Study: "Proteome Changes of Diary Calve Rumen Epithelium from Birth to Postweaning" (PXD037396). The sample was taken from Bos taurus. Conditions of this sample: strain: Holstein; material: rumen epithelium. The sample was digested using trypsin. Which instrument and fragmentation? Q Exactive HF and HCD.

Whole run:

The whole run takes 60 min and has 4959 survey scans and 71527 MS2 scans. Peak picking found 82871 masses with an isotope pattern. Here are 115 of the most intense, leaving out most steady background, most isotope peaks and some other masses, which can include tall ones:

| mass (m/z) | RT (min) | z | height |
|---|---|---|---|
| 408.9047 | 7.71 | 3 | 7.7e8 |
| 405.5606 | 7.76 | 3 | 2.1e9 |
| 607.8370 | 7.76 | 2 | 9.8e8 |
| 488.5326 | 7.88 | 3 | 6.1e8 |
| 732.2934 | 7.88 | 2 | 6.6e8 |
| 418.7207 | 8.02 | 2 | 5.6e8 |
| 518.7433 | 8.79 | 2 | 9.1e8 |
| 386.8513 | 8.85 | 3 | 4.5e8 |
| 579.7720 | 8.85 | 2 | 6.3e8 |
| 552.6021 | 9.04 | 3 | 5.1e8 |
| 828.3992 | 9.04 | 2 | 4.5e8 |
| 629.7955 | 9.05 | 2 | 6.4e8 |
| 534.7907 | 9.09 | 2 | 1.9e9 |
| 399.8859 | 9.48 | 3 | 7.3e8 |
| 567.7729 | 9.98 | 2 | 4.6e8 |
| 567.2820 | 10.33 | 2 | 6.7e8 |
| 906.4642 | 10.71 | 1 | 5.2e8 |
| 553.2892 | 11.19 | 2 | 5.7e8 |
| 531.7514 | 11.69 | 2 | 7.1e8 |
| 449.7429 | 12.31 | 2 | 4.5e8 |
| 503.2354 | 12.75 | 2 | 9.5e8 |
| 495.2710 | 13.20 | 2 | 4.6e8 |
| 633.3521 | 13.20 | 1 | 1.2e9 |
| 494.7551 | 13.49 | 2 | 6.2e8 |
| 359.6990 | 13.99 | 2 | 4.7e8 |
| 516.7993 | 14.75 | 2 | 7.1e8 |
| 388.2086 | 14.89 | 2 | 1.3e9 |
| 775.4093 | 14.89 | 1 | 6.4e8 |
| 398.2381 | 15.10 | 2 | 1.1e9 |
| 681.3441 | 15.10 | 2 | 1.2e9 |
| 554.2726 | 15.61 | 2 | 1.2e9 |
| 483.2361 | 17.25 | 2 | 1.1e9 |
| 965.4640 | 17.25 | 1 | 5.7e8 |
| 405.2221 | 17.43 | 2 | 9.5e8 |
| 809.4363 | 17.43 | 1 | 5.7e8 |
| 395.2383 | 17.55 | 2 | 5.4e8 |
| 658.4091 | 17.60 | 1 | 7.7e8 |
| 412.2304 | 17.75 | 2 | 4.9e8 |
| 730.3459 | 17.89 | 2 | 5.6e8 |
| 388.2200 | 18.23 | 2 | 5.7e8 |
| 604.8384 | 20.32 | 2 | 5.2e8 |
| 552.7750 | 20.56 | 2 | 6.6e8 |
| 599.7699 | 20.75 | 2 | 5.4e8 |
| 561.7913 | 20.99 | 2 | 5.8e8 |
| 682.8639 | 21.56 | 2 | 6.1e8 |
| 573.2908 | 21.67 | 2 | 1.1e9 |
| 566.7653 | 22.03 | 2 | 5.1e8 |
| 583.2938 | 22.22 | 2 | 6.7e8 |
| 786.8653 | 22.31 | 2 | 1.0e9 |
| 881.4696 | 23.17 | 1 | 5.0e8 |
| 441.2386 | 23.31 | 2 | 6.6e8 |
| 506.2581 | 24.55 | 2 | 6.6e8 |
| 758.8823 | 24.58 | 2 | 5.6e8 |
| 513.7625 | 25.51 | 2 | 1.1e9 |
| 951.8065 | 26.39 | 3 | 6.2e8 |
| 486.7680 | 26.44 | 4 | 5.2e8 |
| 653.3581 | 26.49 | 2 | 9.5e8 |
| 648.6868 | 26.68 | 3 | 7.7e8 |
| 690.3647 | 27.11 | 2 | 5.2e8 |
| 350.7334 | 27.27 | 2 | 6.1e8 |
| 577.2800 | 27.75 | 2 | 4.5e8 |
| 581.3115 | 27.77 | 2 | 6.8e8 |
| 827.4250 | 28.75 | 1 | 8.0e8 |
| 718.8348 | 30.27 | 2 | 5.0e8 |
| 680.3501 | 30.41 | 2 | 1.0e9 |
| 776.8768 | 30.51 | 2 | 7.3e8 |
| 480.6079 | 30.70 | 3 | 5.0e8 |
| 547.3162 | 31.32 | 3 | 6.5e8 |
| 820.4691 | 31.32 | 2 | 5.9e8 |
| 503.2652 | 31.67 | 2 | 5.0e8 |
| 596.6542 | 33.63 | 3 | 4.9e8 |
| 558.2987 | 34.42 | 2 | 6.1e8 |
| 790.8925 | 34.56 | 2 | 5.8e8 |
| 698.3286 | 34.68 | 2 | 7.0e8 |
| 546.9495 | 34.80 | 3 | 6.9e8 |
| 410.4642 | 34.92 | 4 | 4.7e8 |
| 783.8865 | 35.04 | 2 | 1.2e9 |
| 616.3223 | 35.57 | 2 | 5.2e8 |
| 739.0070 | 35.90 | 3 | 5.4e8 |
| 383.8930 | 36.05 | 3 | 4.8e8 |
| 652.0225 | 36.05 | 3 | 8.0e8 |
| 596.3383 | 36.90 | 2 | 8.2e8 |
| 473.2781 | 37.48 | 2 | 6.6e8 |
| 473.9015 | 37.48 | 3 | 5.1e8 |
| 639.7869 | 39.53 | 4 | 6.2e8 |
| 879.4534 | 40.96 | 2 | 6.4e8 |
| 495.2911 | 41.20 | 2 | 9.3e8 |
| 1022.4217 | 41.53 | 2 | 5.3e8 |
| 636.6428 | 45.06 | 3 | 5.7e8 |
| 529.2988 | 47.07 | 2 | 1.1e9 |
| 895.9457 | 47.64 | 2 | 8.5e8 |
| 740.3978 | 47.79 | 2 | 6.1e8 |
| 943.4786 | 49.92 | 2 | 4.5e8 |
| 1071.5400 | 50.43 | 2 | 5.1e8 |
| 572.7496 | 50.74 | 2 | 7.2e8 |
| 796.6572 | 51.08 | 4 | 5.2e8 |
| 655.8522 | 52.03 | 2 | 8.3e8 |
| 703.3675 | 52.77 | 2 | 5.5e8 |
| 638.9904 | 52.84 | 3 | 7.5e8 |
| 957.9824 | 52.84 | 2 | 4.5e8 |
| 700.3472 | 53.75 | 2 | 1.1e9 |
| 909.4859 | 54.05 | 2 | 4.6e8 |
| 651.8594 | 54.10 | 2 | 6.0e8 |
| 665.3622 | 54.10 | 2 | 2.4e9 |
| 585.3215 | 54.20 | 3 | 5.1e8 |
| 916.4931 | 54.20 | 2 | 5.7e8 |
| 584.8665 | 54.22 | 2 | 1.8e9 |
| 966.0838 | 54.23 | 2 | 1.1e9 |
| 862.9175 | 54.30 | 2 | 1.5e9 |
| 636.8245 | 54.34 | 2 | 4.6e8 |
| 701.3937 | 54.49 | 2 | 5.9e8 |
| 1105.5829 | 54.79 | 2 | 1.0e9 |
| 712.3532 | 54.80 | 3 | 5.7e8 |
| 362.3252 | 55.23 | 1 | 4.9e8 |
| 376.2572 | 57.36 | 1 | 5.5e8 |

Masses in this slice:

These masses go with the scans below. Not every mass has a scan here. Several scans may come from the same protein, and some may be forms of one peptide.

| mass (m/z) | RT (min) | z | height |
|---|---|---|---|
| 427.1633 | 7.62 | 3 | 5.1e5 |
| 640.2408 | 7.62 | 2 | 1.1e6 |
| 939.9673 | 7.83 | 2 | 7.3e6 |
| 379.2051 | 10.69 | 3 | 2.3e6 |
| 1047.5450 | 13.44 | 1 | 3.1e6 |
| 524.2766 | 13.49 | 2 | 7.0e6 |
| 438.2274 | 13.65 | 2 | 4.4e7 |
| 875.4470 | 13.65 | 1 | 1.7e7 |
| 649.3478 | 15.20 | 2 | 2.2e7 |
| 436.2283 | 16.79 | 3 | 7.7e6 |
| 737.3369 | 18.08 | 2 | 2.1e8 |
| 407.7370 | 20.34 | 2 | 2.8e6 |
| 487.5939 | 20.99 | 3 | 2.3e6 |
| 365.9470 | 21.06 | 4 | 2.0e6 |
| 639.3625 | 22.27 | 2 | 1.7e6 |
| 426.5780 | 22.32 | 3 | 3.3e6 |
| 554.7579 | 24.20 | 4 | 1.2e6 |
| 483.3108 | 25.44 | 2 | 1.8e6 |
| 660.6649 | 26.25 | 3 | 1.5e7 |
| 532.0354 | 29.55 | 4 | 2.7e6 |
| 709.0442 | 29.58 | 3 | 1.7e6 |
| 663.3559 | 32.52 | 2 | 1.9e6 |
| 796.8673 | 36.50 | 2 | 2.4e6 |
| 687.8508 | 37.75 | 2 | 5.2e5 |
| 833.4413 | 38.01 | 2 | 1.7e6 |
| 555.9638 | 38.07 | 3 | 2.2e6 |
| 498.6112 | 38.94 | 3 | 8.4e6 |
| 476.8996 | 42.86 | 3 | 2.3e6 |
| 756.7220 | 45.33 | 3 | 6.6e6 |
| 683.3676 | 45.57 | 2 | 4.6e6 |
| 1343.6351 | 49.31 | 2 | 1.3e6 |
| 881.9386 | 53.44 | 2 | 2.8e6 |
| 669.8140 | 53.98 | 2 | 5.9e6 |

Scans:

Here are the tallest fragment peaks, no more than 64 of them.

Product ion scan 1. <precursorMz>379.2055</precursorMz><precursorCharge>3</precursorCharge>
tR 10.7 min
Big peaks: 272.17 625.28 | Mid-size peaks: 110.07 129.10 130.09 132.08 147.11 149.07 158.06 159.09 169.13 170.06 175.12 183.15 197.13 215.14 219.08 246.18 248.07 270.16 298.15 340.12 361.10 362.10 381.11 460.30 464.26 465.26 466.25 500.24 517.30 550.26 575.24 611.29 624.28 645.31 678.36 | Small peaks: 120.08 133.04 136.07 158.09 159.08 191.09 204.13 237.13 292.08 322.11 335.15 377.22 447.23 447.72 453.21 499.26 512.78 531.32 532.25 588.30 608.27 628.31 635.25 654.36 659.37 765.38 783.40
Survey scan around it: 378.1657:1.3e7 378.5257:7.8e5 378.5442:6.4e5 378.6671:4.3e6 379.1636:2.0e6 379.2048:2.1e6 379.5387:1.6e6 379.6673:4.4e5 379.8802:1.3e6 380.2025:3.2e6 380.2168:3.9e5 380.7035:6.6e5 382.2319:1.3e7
Candidate: WKPLHSDPR
Certainty: 0.90
Alternative assignments: none
Protein: Carboxypeptidase (SCPEP1, Q2NKZ9)
Explained peaks: 272.17 = y(2), 159.09 = immonium W, 175.12 = y(1), 110.07 = immonium H, 550.26 = internal PLHSD, 340.12 = internal HSD, 298.15 = b(2)-NH3, 611.29 = y(5), 466.25 = y(8)-H2O++, 453.21 = internal LHSD, 322.11 = internal HSD-H2O, 158.09 = b(2)++

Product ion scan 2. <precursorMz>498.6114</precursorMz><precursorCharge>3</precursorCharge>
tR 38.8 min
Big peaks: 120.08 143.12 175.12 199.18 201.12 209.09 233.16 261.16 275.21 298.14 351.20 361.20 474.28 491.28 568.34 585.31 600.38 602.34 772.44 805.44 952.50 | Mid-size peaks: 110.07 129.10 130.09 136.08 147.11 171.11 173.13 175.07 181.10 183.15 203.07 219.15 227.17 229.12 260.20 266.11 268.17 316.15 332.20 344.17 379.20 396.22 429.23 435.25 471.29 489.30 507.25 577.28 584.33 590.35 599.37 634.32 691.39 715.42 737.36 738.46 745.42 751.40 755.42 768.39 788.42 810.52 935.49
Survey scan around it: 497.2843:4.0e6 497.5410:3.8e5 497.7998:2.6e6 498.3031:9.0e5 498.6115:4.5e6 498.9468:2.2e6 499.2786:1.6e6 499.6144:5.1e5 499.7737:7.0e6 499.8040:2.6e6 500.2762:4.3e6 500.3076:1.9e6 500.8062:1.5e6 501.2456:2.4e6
Candidate: IIDSLFNTVTDKK
Certainty: 0.99
Alternative assignments: none
Protein: UDP-glucose 6-dehydrogenase (UGDH, P12378)
Explained peaks: 199.18 = a(2), 120.08 = immonium F, 952.50 = y(8), 298.14 = internal IDS-H2O, 805.44 = y(7), 491.28 = y(4), 275.21 = y(2), 147.11 = y(1), 316.15 = internal IDS, 129.10 = y(1)-H2O, 691.39 = y(6), 788.42 = y(7)-NH3, 935.49 = y(8)-NH3, 227.17 = b(2), 590.35 = y(5), 634.32 = y(11)++, 130.09 = y(1)-NH3, 429.23 = b(4)

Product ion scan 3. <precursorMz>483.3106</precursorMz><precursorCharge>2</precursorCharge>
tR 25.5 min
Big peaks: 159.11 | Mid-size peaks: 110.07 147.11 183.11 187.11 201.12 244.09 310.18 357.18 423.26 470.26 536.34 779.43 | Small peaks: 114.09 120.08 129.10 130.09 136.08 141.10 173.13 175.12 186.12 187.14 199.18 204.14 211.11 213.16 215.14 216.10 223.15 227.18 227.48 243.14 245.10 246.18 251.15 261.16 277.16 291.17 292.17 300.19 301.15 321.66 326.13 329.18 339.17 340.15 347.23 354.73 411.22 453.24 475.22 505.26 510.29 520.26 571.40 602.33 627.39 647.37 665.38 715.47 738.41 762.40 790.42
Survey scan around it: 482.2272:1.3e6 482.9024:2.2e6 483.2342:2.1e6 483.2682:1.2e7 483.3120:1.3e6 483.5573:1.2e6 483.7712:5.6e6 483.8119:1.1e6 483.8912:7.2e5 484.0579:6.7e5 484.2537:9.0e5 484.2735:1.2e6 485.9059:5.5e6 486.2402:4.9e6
Candidate: HIVLVLSGK
Certainty: 0.90
Alternative assignments: none
Protein: Cytosolic Fe-S cluster assembly factor NUBP2 (NUBP2, Q3MHY6)
Explained peaks: 187.11 = y(2)-NH3, 147.11 = y(1), 110.07 = immonium H, 223.15 = a(2), 129.10 = y(1)-H2O, 251.15 = b(2), 715.47 = y(7), 130.09 = y(1)-NH3, 186.12 = y(2)-H2O, 291.17 = y(3), 204.14 = y(2), 300.19 = y(6)-NH3++
Apparently also in the isolation window: SVNELIYK (2+, m/z 483.27): 301.15 = b(3), 310.18 = y(2), 423.26 = y(3), 536.34 = y(4), 779.43 = y(6)

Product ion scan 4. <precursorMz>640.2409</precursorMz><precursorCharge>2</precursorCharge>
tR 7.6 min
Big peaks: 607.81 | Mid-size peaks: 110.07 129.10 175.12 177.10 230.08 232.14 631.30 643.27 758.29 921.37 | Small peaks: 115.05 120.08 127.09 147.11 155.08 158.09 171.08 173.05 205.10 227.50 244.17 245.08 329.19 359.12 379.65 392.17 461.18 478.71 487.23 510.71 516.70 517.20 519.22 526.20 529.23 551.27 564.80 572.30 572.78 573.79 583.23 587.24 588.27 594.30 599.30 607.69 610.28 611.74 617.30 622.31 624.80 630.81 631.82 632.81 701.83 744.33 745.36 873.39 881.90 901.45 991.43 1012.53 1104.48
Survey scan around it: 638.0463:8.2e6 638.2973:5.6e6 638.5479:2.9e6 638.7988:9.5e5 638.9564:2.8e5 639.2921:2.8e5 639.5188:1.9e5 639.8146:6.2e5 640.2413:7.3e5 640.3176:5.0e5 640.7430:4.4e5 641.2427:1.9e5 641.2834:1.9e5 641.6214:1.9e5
Candidate: GGDEYDNHC(+57.02)GR
Certainty: 0.99
Alternative assignments: none
Protein: Cation-dependent mannose-6-phosphate receptor (M6PR, P11456)
Explained peaks: 175.12 = y(1), 758.29 = y(6), 643.27 = y(5), 921.37 = y(7), 230.08 = b(3), 110.07 = immonium H, 232.14 = y(2), 529.23 = y(4), 392.17 = y(3), 461.18 = y(7)++, 517.20 = y(8)-NH3++, 115.05 = b(2), 359.12 = b(4), 516.70 = y(8)-H2O++, 158.09 = y(1)-NH3, 379.65 = y(6)++

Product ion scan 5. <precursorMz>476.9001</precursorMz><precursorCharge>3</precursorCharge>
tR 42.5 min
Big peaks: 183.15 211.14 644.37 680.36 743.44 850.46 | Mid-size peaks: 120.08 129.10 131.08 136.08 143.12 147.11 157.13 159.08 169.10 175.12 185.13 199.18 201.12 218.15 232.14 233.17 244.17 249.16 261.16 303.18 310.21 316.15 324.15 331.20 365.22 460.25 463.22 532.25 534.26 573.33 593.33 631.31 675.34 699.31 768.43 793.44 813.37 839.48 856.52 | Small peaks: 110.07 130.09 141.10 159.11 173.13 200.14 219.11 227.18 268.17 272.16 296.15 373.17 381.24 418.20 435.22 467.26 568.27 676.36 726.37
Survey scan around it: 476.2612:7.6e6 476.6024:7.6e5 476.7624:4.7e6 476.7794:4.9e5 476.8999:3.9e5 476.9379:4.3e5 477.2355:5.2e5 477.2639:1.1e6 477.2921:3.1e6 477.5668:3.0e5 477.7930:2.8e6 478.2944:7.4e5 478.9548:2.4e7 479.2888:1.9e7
Candidate: no confident match
A peptide near this m/z would explain some peaks: TGISDLFAK (2+, m/z 476.26): 147.11 = y(1), 159.08 = b(2), 218.15 = y(2), 272.16 = b(3), 365.22 = y(3), 593.33 = y(5), 680.36 = y(6), 793.44 = y(7), 850.46 = y(8)

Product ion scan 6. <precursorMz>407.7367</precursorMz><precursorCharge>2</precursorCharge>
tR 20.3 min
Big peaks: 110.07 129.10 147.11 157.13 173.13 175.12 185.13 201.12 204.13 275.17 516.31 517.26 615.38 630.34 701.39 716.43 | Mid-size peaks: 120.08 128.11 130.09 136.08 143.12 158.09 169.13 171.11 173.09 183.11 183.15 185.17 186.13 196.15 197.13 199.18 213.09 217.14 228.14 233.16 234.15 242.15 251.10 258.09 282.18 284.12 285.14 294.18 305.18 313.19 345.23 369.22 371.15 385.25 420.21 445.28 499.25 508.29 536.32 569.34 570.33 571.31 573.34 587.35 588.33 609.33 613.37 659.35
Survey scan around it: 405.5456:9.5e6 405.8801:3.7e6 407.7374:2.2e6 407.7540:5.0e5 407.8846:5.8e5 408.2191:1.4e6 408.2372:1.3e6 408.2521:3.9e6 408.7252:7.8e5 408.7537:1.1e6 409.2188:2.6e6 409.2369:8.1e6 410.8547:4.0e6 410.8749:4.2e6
Candidate: IALPDASK
Certainty: 0.99
Alternative assignments: none
Protein: Dynactin subunit 3 (DCTN3, Q0P5A1)
Explained peaks: 517.26 = y(5), 185.13 = b(2), 129.10 = y(1)-H2O, 147.11 = y(1), 701.39 = y(7), 157.13 = a(2), 630.34 = y(6), 305.18 = y(3), 284.12 = internal PDA, 130.09 = y(1)-NH3, 420.21 = y(4), 371.15 = internal PDAS, 234.15 = y(2), 499.25 = y(5)-H2O, 282.18 = internal ALP
Apparently also in the isolation window: VTVAGLAGK (2+, m/z 408.25): 201.12 = b(2), 204.13 = y(2), 275.17 = y(3), 445.28 = y(5), 516.31 = y(6), 615.38 = y(7), 716.43 = y(8)

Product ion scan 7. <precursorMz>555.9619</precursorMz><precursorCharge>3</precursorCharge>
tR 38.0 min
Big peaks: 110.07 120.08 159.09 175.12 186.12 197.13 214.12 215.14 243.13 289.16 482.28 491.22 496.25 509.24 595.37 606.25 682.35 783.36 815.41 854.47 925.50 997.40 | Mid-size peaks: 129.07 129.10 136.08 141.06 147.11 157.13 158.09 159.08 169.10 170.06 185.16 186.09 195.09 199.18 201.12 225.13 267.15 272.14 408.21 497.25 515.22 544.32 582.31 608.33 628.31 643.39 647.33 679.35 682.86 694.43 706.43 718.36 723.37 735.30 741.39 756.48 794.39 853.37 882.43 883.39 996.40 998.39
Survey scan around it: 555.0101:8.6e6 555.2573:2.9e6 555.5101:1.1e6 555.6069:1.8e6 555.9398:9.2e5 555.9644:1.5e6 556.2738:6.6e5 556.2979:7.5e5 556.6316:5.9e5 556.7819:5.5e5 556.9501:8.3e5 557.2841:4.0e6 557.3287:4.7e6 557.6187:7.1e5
Candidate: ELLEQQAC(+57.02)VLGLHR
Certainty: 0.99
Alternative assignments: none
Protein: Envoplakin (EVPL, E1B9N6)
Explained peaks: 215.14 = a(2), 175.12 = y(1), 110.07 = immonium H, 482.28 = y(4), 243.13 = b(2), 595.37 = y(5), 925.50 = y(8), 854.47 = y(7), 694.43 = y(6), 647.33 = y(11)-NH3++, 158.09 = y(1)-NH3, 225.13 = b(2)-H2O, 723.37 = b(6)-H2O

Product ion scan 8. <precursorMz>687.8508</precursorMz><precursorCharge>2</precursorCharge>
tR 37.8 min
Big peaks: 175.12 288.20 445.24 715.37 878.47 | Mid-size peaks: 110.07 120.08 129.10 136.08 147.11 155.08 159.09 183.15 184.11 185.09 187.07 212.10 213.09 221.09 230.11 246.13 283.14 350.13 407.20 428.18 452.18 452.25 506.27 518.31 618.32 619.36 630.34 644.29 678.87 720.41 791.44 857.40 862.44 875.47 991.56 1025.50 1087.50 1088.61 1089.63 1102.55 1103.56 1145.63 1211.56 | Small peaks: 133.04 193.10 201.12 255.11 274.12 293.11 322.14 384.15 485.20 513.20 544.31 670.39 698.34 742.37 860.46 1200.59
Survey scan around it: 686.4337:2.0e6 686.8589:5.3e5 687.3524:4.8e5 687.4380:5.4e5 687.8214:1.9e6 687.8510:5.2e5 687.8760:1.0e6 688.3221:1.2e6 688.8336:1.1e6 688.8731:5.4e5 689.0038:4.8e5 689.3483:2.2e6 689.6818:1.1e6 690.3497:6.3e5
Candidate: DREVIEDVMLR
Certainty: 0.99
Alternative assignments: none
Protein: ENDOD1 protein (ENDOD1, A7YY77)
Explained peaks: 175.12 = y(1), 288.20 = y(2), 630.34 = y(10)++, 857.40 = b(7), 518.31 = y(4), 875.47 = y(7), 1087.50 = b(9), 1103.56 = y(9), 742.37 = b(6), 255.11 = b(2)-NH3, 384.15 = b(3)-NH3, 1200.59 = b(10)
Apparently also in the isolation window: YGEYFPGTGDLR (2+, m/z 687.82): 221.09 = b(2), 350.13 = b(3), 513.20 = b(4), 618.32 = y(6), 715.37 = y(7), 862.44 = y(8), 1025.50 = y(9), 1211.56 = y(11)

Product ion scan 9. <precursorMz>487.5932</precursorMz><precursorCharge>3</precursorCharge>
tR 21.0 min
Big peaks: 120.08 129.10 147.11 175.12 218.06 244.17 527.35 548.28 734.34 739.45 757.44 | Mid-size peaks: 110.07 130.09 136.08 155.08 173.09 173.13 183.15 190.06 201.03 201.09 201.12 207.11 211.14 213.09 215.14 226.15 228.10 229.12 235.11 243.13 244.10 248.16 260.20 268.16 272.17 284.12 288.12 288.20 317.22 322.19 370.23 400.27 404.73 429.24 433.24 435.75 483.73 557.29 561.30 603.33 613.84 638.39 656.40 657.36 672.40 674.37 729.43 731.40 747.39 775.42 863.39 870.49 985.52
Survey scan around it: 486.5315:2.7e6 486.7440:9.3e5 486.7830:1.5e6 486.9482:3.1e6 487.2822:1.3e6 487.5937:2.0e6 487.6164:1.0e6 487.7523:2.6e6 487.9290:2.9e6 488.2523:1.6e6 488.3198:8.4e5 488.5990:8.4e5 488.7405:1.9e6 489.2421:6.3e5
Candidate: FSLQDMPNKKPR
Certainty: 0.99
Alternative assignments: none
Protein: UDP-glucose 6-dehydrogenase (UGDH, P12378)
Explained peaks: 120.08 = immonium F, 739.45 = y(6), 175.12 = y(1), 548.28 = y(9)-H2O++, 207.11 = a(2), 370.23 = y(6)++, 985.52 = y(8), 657.36 = y(11)++, 272.17 = y(2), 557.29 = y(9)++, 435.75 = y(7)++, 613.84 = y(10)++, 870.49 = y(7), 235.11 = b(2), 400.27 = y(3)

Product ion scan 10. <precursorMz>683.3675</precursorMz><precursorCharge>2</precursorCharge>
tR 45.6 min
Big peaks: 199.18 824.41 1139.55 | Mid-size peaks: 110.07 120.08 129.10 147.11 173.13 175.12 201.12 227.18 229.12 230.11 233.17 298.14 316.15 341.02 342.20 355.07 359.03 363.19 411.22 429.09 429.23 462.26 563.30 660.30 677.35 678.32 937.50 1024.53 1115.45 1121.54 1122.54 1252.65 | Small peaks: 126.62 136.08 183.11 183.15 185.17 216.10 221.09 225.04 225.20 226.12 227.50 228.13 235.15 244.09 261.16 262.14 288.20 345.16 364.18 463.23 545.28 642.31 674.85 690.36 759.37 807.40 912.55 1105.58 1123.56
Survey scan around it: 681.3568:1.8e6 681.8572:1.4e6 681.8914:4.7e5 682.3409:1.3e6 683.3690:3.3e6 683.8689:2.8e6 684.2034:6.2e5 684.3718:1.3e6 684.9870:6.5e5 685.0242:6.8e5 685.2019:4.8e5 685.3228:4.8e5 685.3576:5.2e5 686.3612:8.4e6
Compared with scan 2, this peptide measures about 128.09 Da lighter. Shared peaks include scan 2's b(2), b(4) and y(1). Moved by the same mass: scan 2's y(4) to 363.19 (y(3) here), y(5) to 462.26 (y(4) here), y(6) to 563.30 (y(5) here), y(7) to 677.35 (y(6) here), y(8) to 824.41 (y(7) here).
Candidate: IIDSLFNTVTDK
Certainty: 0.99
Alternative assignments: none
Protein: UDP-glucose 6-dehydrogenase (UGDH, P12378)
Explained peaks: 199.18 = a(2), 1139.55 = y(10), 824.41 = y(7), 227.18 = b(2), 363.19 = y(3), 1024.53 = y(9), 677.35 = y(6), 563.30 = y(5), 298.14 = internal IDS-H2O, 201.12 = internal SL, 462.26 = y(4), 316.15 = internal IDS, 1252.65 = y(11), 342.20 = b(3), 120.08 = immonium F, 1122.54 = y(10)-NH3, 411.22 = b(4)-H2O, 429.23 = b(4), 1121.54 = y(10)-H2O, 147.11 = y(1), 937.50 = y(8), 233.17 = internal LF-CO, 173.13 = internal SL-CO, 129.10 = y(1)-H2O, 229.12 = internal ID, 262.14 = y(2), 674.85 = prec-NH3++, 183.11 = internal SL-H2O, 261.16 = internal LF, 807.40 = y(7)-NH3

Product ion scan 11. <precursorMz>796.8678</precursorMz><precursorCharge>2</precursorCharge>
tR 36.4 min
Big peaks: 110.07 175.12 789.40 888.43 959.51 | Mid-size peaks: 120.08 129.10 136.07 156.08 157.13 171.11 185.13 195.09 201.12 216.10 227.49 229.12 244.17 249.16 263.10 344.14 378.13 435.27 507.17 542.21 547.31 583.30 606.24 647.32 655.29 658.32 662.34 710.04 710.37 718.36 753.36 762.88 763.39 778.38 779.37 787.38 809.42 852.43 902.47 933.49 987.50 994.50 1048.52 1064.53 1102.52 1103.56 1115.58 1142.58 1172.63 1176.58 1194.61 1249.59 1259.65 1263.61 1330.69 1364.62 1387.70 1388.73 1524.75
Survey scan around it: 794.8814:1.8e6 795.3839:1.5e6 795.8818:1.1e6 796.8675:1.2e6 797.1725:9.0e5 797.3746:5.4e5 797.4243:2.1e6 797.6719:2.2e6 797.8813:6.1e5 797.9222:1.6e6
Candidate: VEDFDVPEDAELSK
Certainty: 0.99
Alternative assignments: none
Protein: Basal cell adhesion molecule (BCAM, Q9MZ08)
Explained peaks: 888.43 = y(8), 201.12 = a(2), 129.10 = y(1)-H2O, 229.12 = b(2), 344.14 = b(3), 542.21 = internal PEDAE, 1102.52 = y(10), 378.13 = internal DFD, 547.31 = y(5), 1364.62 = y(12), 987.50 = y(9), 606.24 = b(5), 662.34 = y(6), 120.08 = immonium F, 1249.59 = y(11)
Apparently also in the isolation window: ALLHSAC(+57.02)VKPGESVLVHGASGGVGIAAC(+57.02)QIAR (4+, m/z 797.17): 175.12 = y(1), 185.13 = b(2), 435.27 = b(4), 647.32 = y(5), 718.36 = y(6), 789.40 = y(7), 852.43 = b(8), 959.51 = y(9), 1172.63 = y(12), 1259.65 = y(13), 1330.69 = y(14), 1387.70 = y(15)

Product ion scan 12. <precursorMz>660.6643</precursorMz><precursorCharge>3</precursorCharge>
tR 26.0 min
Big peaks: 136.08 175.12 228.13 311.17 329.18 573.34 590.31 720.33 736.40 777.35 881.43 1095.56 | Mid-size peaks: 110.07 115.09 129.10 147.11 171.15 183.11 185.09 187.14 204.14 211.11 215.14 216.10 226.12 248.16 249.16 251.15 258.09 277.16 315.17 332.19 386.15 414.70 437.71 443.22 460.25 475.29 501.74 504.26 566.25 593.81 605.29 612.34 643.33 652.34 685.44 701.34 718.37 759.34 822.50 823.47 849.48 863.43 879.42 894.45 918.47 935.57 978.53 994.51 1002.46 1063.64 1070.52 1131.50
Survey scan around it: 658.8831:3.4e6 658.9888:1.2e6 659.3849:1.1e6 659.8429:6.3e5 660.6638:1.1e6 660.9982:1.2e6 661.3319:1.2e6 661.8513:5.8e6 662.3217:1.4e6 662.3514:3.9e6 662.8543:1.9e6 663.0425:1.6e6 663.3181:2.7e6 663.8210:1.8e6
Candidate: no confident match

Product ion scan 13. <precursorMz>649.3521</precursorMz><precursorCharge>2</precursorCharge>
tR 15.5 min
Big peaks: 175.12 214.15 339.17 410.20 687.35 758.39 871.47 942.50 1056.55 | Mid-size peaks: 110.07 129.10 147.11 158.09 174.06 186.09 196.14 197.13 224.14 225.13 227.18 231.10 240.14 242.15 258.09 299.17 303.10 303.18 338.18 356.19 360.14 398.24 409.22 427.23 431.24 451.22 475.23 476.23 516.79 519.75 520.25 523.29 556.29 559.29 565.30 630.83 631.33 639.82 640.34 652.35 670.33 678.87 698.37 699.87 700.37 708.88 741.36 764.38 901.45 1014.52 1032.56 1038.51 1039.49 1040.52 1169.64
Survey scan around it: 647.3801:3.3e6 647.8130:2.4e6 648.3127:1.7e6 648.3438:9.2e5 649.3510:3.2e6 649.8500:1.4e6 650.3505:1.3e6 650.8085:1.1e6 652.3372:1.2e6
Candidate: QLNALAQQQQR
Certainty: 0.99
Alternative assignments: none
Protein: Envoplakin (EVPL, E1B9N6)
Explained peaks: 758.39 = y(6), 1056.55 = y(9), 871.47 = y(7), 339.17 = b(3)-NH3, 175.12 = y(1), 214.15 = a(2), 410.20 = b(4)-NH3, 942.50 = y(8), 687.35 = y(5), 640.34 = prec-H2O++, 559.29 = y(4), 242.15 = b(2), 409.22 = b(4)-H2O, 224.14 = b(2)-H2O, 741.36 = y(6)-NH3, 356.19 = b(3), 225.13 = b(2)-NH3, 431.24 = y(3), 1169.64 = y(10), 303.18 = y(2), 338.18 = b(3)-H2O, 186.09 = internal NA, 670.33 = y(5)-NH3, 427.23 = b(4), 523.29 = b(5)-NH3, 299.17 = internal LNA, 158.09 = y(1)-NH3

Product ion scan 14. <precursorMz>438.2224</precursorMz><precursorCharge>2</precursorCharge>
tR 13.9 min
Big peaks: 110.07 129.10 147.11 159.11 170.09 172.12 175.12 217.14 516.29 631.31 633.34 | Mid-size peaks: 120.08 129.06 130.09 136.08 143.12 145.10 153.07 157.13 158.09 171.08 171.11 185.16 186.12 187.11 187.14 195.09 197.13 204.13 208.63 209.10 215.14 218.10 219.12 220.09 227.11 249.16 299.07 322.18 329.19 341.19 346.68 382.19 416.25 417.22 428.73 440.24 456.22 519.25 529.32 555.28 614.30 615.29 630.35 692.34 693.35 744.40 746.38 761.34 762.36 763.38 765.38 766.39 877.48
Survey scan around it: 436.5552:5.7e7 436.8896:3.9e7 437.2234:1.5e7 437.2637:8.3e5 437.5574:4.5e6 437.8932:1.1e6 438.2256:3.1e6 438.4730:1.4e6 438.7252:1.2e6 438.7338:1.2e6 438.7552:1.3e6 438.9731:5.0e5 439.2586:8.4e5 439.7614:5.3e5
Candidate: MIDVQNR
Certainty: 0.90
Alternative assignments: none
Protein: GDP-L-fucose synthase (GFUS, A0A3S5ZPJ7)
Explained peaks: 631.31 = y(5), 217.14 = a(2), 175.12 = y(1), 516.29 = y(4), 744.40 = y(6), 417.22 = y(3), 158.09 = y(1)-NH3

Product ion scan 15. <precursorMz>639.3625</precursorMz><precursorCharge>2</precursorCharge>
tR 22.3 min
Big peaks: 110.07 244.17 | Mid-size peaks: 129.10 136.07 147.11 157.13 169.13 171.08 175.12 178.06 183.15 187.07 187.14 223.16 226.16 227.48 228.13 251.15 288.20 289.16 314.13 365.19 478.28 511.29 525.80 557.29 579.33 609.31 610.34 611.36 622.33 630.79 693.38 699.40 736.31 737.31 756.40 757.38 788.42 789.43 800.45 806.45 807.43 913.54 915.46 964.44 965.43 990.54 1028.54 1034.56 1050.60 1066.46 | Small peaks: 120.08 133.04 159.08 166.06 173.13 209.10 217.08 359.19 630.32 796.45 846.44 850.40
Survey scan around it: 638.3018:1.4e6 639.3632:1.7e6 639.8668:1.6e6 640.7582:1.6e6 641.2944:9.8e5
Candidate: VQHLTGGLIDPK
Certainty: 0.99
Alternative assignments: none
Protein: Envoplakin (EVPL, E1B9N6)
Explained peaks: 244.17 = y(2), 110.07 = immonium H, 365.19 = b(3), 800.45 = y(8), 251.15 = internal HL, 129.10 = y(1)-H2O, 147.11 = y(1), 226.16 = y(2)-H2O, 1034.56 = b(10), 913.54 = y(9), 223.16 = internal HL-CO, 525.80 = y(10)++, 478.28 = b(4), 1050.60 = y(10), 693.38 = b(7), 579.33 = b(5), 228.13 = b(2), 699.40 = y(7), 806.45 = b(8), 789.43 = b(8)-NH3, 159.08 = internal TG, 359.19 = y(3)

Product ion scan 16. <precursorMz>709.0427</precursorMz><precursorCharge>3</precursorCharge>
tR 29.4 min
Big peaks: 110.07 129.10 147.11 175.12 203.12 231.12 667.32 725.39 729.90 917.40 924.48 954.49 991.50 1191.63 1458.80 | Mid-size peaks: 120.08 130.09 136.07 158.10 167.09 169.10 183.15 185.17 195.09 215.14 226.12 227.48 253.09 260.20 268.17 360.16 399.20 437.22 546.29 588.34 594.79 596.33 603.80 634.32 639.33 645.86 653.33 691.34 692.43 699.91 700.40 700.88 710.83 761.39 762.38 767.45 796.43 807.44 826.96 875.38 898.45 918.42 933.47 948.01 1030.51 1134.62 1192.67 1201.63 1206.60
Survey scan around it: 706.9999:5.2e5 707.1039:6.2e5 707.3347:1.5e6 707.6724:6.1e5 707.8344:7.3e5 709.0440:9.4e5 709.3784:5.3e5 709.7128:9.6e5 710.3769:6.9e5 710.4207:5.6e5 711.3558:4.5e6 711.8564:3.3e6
Candidate: MVELGHPAVGPIQAHQEALK
Certainty: 0.99
Alternative assignments: none
Protein: Envoplakin (EVPL, E1B9N6)
Explained peaks: 203.12 = a(2), 729.90 = y(14)++, 110.07 = immonium H, 231.12 = b(2), 147.11 = y(1), 725.39 = y(6), 991.50 = b(10), 924.48 = y(8), 129.10 = y(1)-H2O, 1458.80 = y(14), 1191.63 = y(11), 667.32 = b(6), 796.43 = y(7), 360.16 = b(3), 639.33 = a(6), 169.10 = internal PA, 437.22 = internal ELGH, 1134.62 = y(10), 933.47 = b(18)++, 596.33 = y(11)++, 130.09 = y(1)-NH3, 588.34 = y(5), 195.09 = internal GH, 1201.63 = b(12), 260.20 = y(2), 948.01 = y(18)++, 167.09 = internal GH-CO, 826.96 = y(16)++, 700.88 = b(14)++, 645.86 = y(12)++, 268.17 = internal PAV

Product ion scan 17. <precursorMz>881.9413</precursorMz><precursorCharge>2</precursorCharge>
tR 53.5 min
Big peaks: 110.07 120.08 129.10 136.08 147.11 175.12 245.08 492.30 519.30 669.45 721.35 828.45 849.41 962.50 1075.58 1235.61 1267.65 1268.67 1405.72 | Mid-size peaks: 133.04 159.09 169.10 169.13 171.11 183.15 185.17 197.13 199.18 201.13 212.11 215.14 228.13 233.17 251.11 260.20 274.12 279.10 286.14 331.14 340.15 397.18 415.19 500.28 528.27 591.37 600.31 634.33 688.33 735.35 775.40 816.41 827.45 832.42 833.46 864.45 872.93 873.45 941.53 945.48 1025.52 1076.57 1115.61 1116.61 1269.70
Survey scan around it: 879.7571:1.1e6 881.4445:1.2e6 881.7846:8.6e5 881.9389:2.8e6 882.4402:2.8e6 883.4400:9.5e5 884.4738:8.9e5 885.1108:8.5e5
Candidate: EDLGLC(+57.02)LLQSDC(+57.02)VLK
Certainty: 0.99
Alternative assignments: none
Protein: Cytochrome c oxidase assembly factor 5 (COA5, Q3ZCK8)
Explained peaks: 1235.61 = y(10), 962.50 = y(8), 849.41 = y(7), 721.35 = y(6), 1075.58 = y(9), 245.08 = b(2), 129.10 = y(1)-H2O, 1405.72 = y(12), 147.11 = y(1), 519.30 = y(4), 945.48 = y(8)-NH3, 340.15 = b(3)-H2O, 872.93 = prec-H2O++, 260.20 = y(2), 286.14 = internal DLG, 397.18 = b(4)-H2O, 415.19 = b(4), 133.04 = immonium C(cam), 634.33 = y(5), 500.28 = a(5), 331.14 = internal GLC(+57.02), 528.27 = b(5)

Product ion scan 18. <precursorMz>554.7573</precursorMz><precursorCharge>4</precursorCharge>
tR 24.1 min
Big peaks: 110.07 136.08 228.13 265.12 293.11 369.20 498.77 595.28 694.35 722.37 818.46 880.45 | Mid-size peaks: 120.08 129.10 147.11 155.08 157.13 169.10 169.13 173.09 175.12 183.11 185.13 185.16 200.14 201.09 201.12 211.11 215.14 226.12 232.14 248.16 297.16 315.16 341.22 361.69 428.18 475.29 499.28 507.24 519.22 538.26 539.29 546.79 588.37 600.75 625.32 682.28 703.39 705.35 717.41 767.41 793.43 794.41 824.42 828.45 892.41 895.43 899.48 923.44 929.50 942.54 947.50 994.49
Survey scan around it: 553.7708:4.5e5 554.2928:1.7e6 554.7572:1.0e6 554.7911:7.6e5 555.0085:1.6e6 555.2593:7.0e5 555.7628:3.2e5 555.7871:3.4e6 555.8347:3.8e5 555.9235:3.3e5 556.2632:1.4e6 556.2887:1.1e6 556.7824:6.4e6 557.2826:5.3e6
Candidate: EASFHC(+57.02)SVHYYLPAGQHGR
Certainty: 0.90
Alternative assignments: none
Protein: Basal cell adhesion molecule (BCAM, Q9MZ08)
Explained peaks: 136.08 = immonium Y, 110.07 = immonium H, 722.37 = y(7), 369.20 = y(3), 361.69 = y(7)++, 175.12 = y(1), 173.09 = a(2), 625.32 = y(6), 120.08 = immonium F, 232.14 = y(2), 519.22 = b(9)-H2O++, 201.09 = b(2), 600.75 = b(10)-H2O++, 705.35 = y(7)-NH3, 226.12 = internal PAG, 682.28 = b(11)-H2O++

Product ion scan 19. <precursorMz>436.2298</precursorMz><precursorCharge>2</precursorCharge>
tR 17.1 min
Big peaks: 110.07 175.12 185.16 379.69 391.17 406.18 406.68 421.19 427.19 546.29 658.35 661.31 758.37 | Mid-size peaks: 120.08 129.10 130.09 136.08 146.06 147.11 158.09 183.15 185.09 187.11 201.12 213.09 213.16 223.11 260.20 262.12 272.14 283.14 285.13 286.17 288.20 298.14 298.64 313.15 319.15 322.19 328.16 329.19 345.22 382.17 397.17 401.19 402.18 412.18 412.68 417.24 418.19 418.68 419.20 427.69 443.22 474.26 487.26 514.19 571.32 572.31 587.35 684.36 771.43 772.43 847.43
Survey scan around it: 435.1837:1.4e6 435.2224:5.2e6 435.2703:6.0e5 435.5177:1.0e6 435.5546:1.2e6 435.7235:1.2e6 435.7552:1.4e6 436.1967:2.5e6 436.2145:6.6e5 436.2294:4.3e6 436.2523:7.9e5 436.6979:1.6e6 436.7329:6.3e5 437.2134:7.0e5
Candidate: IPDEELR
Certainty: 0.98
Alternative assignments: none
Protein: Endophilin-A2 (SH3GL1, Q2KJA1)
Explained peaks: 175.12 = y(1), 661.31 = y(5), 379.69 = y(6)++, 758.37 = y(6), 546.29 = y(4), 288.20 = y(2), 158.09 = y(1)-NH3, 183.15 = a(2), 417.24 = y(3)

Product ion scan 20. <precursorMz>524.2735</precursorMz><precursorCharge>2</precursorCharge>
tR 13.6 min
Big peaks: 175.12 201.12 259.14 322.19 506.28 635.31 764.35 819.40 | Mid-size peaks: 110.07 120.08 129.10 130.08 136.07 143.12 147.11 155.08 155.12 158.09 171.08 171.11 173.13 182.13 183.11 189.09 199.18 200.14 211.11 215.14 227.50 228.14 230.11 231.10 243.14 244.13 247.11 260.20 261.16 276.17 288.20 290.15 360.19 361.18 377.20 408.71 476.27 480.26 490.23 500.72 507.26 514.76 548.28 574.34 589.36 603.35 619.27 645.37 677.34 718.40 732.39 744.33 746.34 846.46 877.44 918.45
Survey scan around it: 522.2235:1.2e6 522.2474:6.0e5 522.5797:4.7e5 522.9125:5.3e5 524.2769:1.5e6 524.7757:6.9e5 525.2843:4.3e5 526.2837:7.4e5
Candidate: GLIESGSTQR
Certainty: 0.99
Alternative assignments: none
Protein: Envoplakin (EVPL, E1B9N6)
Explained peaks: 175.12 = y(1), 764.35 = y(7), 635.31 = y(6), 143.12 = a(2), 877.44 = y(8), 171.11 = b(2), 548.28 = y(5), 158.09 = y(1)-NH3, 746.34 = y(7)-H2O

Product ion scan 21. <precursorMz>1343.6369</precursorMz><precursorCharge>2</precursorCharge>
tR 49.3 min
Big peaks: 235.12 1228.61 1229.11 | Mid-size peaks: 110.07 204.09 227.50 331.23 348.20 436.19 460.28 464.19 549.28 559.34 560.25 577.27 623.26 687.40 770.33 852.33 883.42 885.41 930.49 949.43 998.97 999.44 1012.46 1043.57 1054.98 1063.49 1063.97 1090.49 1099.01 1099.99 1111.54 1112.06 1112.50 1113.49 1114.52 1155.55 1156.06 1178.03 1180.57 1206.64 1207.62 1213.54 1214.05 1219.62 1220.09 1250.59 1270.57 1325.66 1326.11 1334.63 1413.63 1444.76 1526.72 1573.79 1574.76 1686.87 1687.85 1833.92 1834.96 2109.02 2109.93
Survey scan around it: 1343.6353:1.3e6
Candidate: NDPHLC(+57.02)DFIETHYLNEQVEAIK with an M+1 precursor
Certainty: 0.99
Alternative assignments: none
Protein: Ferritin heavy chain (FTH1, O46414)
Explained peaks: 1229.11 = y(20)++ iso1, 1228.61 = y(20)++, 235.12 = internal PH, 1063.97 = b(17)++, 464.19 = b(4), 1113.49 = b(18)++, 623.26 = internal PHLC(+57.02)D, 1214.05 = b(20)++ iso1, 460.28 = y(4), 1112.50 = b(9), 1206.64 = y(10), 577.27 = b(5), 1043.57 = y(9), 1573.79 = y(13), 549.28 = a(5), 1444.76 = y(12), 1178.03 = b(19)++, 930.49 = y(8), 559.34 = y(5), 1334.63 = prec-NH3++, 331.23 = y(3), 348.20 = internal PHL, 1220.09 = y(20)-NH3++, 2109.02 = y(17), 1213.54 = b(20)++, 110.07 = immonium H, 1686.87 = y(14), 1325.66 = y(11)-H2O, 852.33 = b(7), 436.19 = a(4), 1833.92 = y(15), 687.40 = y(6), 2109.93 = b(17)-NH3, 1111.54 = y(18)++, 560.25 = b(5)-NH3, 1054.98 = y(17)++, 770.33 = internal PHLC(+57.02)DF

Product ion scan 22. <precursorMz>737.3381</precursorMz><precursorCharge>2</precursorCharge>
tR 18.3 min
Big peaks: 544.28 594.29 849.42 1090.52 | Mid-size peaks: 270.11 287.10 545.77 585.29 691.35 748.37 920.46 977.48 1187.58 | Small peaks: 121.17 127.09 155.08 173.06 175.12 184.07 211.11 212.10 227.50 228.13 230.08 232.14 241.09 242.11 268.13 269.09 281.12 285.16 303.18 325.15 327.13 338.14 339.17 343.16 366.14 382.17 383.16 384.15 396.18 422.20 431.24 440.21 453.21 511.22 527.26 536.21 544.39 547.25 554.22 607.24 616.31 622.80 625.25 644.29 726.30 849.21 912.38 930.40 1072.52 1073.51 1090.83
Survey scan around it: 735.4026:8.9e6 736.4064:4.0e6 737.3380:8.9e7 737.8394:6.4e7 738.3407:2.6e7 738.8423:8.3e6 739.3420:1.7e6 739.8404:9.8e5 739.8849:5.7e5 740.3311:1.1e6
Candidate: no confident match

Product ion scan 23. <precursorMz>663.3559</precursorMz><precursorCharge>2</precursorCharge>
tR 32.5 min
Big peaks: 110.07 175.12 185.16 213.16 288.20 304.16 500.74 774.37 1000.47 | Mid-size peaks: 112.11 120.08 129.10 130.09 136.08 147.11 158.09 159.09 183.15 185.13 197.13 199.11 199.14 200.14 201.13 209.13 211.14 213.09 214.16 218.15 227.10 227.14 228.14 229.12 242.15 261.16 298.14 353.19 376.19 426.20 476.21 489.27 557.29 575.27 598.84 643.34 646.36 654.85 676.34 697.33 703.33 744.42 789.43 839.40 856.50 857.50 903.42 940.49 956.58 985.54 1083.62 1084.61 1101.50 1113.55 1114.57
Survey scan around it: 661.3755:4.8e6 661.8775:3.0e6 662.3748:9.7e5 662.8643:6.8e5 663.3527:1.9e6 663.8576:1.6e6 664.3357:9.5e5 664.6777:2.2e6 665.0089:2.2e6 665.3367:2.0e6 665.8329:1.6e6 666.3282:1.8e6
Candidate: LVLPEAQVGDER
Certainty: 0.99
Alternative assignments: none
Protein: Basal cell adhesion molecule (BCAM, Q9MZ08)
Explained peaks: 1000.47 = y(9), 213.16 = b(2), 185.16 = a(2), 175.12 = y(1), 774.37 = y(7), 500.74 = y(9)++, 304.16 = y(2), 183.15 = internal LP-CO, 903.42 = y(8), 227.10 = internal PE, 1113.55 = y(10), 575.27 = y(5), 199.11 = internal PE-CO, 476.21 = y(4), 211.14 = internal LP, 703.33 = y(6), 298.14 = internal PEA, 557.29 = y(10)++, 158.09 = y(1)-NH3

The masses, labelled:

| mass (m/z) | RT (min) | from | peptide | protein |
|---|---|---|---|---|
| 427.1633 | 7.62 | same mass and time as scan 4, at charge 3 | GGDEYDNHC(+57.02)GR | M6PR |
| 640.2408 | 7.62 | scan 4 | GGDEYDNHC(+57.02)GR | M6PR |
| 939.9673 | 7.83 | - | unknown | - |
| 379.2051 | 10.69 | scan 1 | WKPLHSDPR | SCPEP1 |
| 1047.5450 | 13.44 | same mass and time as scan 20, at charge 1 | GLIESGSTQR | EVPL |
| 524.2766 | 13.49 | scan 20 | GLIESGSTQR | EVPL |
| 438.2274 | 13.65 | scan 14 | MIDVQNR | GFUS |
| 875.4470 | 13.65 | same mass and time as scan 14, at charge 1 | MIDVQNR | GFUS |
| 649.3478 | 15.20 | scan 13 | QLNALAQQQQR | EVPL |
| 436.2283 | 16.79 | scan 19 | IPDEELR | SH3GL1 |
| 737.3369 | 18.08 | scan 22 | unknown | - |
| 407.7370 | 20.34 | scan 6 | IALPDASK | DCTN3 |
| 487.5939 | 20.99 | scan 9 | FSLQDMPNKKPR | UGDH |
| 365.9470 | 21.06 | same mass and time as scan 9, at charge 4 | FSLQDMPNKKPR | UGDH |
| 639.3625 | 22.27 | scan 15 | VQHLTGGLIDPK | EVPL |
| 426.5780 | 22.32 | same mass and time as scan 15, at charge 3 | VQHLTGGLIDPK | EVPL |
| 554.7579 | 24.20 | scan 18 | EASFHC(+57.02)SVHYYLPAGQHGR | BCAM |
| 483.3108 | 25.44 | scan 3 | HIVLVLSGK | NUBP2 |
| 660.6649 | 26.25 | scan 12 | unknown | - |
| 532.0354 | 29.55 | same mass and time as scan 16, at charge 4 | MVELGHPAVGPIQAHQEALK | EVPL |
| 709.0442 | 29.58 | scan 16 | MVELGHPAVGPIQAHQEALK | EVPL |
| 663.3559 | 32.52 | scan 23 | LVLPEAQVGDER | BCAM |
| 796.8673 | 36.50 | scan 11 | VEDFDVPEDAELSK | BCAM |
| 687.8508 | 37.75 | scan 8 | DREVIEDVMLR | ENDOD1 |
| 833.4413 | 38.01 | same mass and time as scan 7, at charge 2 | ELLEQQAC(+57.02)VLGLHR | EVPL |
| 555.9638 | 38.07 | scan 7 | ELLEQQAC(+57.02)VLGLHR | EVPL |
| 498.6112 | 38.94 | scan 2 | IIDSLFNTVTDKK | UGDH |
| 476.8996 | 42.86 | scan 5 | unknown | - |
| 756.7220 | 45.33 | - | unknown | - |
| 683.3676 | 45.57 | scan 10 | IIDSLFNTVTDK | UGDH |
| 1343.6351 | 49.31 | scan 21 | NDPHLC(+57.02)DFIETHYLNEQVEAIK with an M+1 precursor | FTH1 |
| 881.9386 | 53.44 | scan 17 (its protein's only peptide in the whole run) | EDLGLC(+57.02)LLQSDC(+57.02)VLK | COA5 (rests on one peptide) |
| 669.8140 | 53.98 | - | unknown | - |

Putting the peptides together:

- Scans 2, 9 and 10: 3 peptides of UDP-glucose 6-dehydrogenase (UGDH, P12378). These scans cover residues 318-330 and 482-493 of its 494 residues.
- Scans 7, 13, 15, 16 and 20: 5 peptides of Envoplakin (EVPL, E1B9N6). These scans cover residues 238-248, 293-312, 675-688, 1870-1879 and 1921-1932 of its 2017 residues.
- Scans 11, 18 and 23: 3 peptides of Basal cell adhesion molecule (BCAM, Q9MZ08). These scans cover residues 110-121, 232-250 and 339-352 of its 628 residues.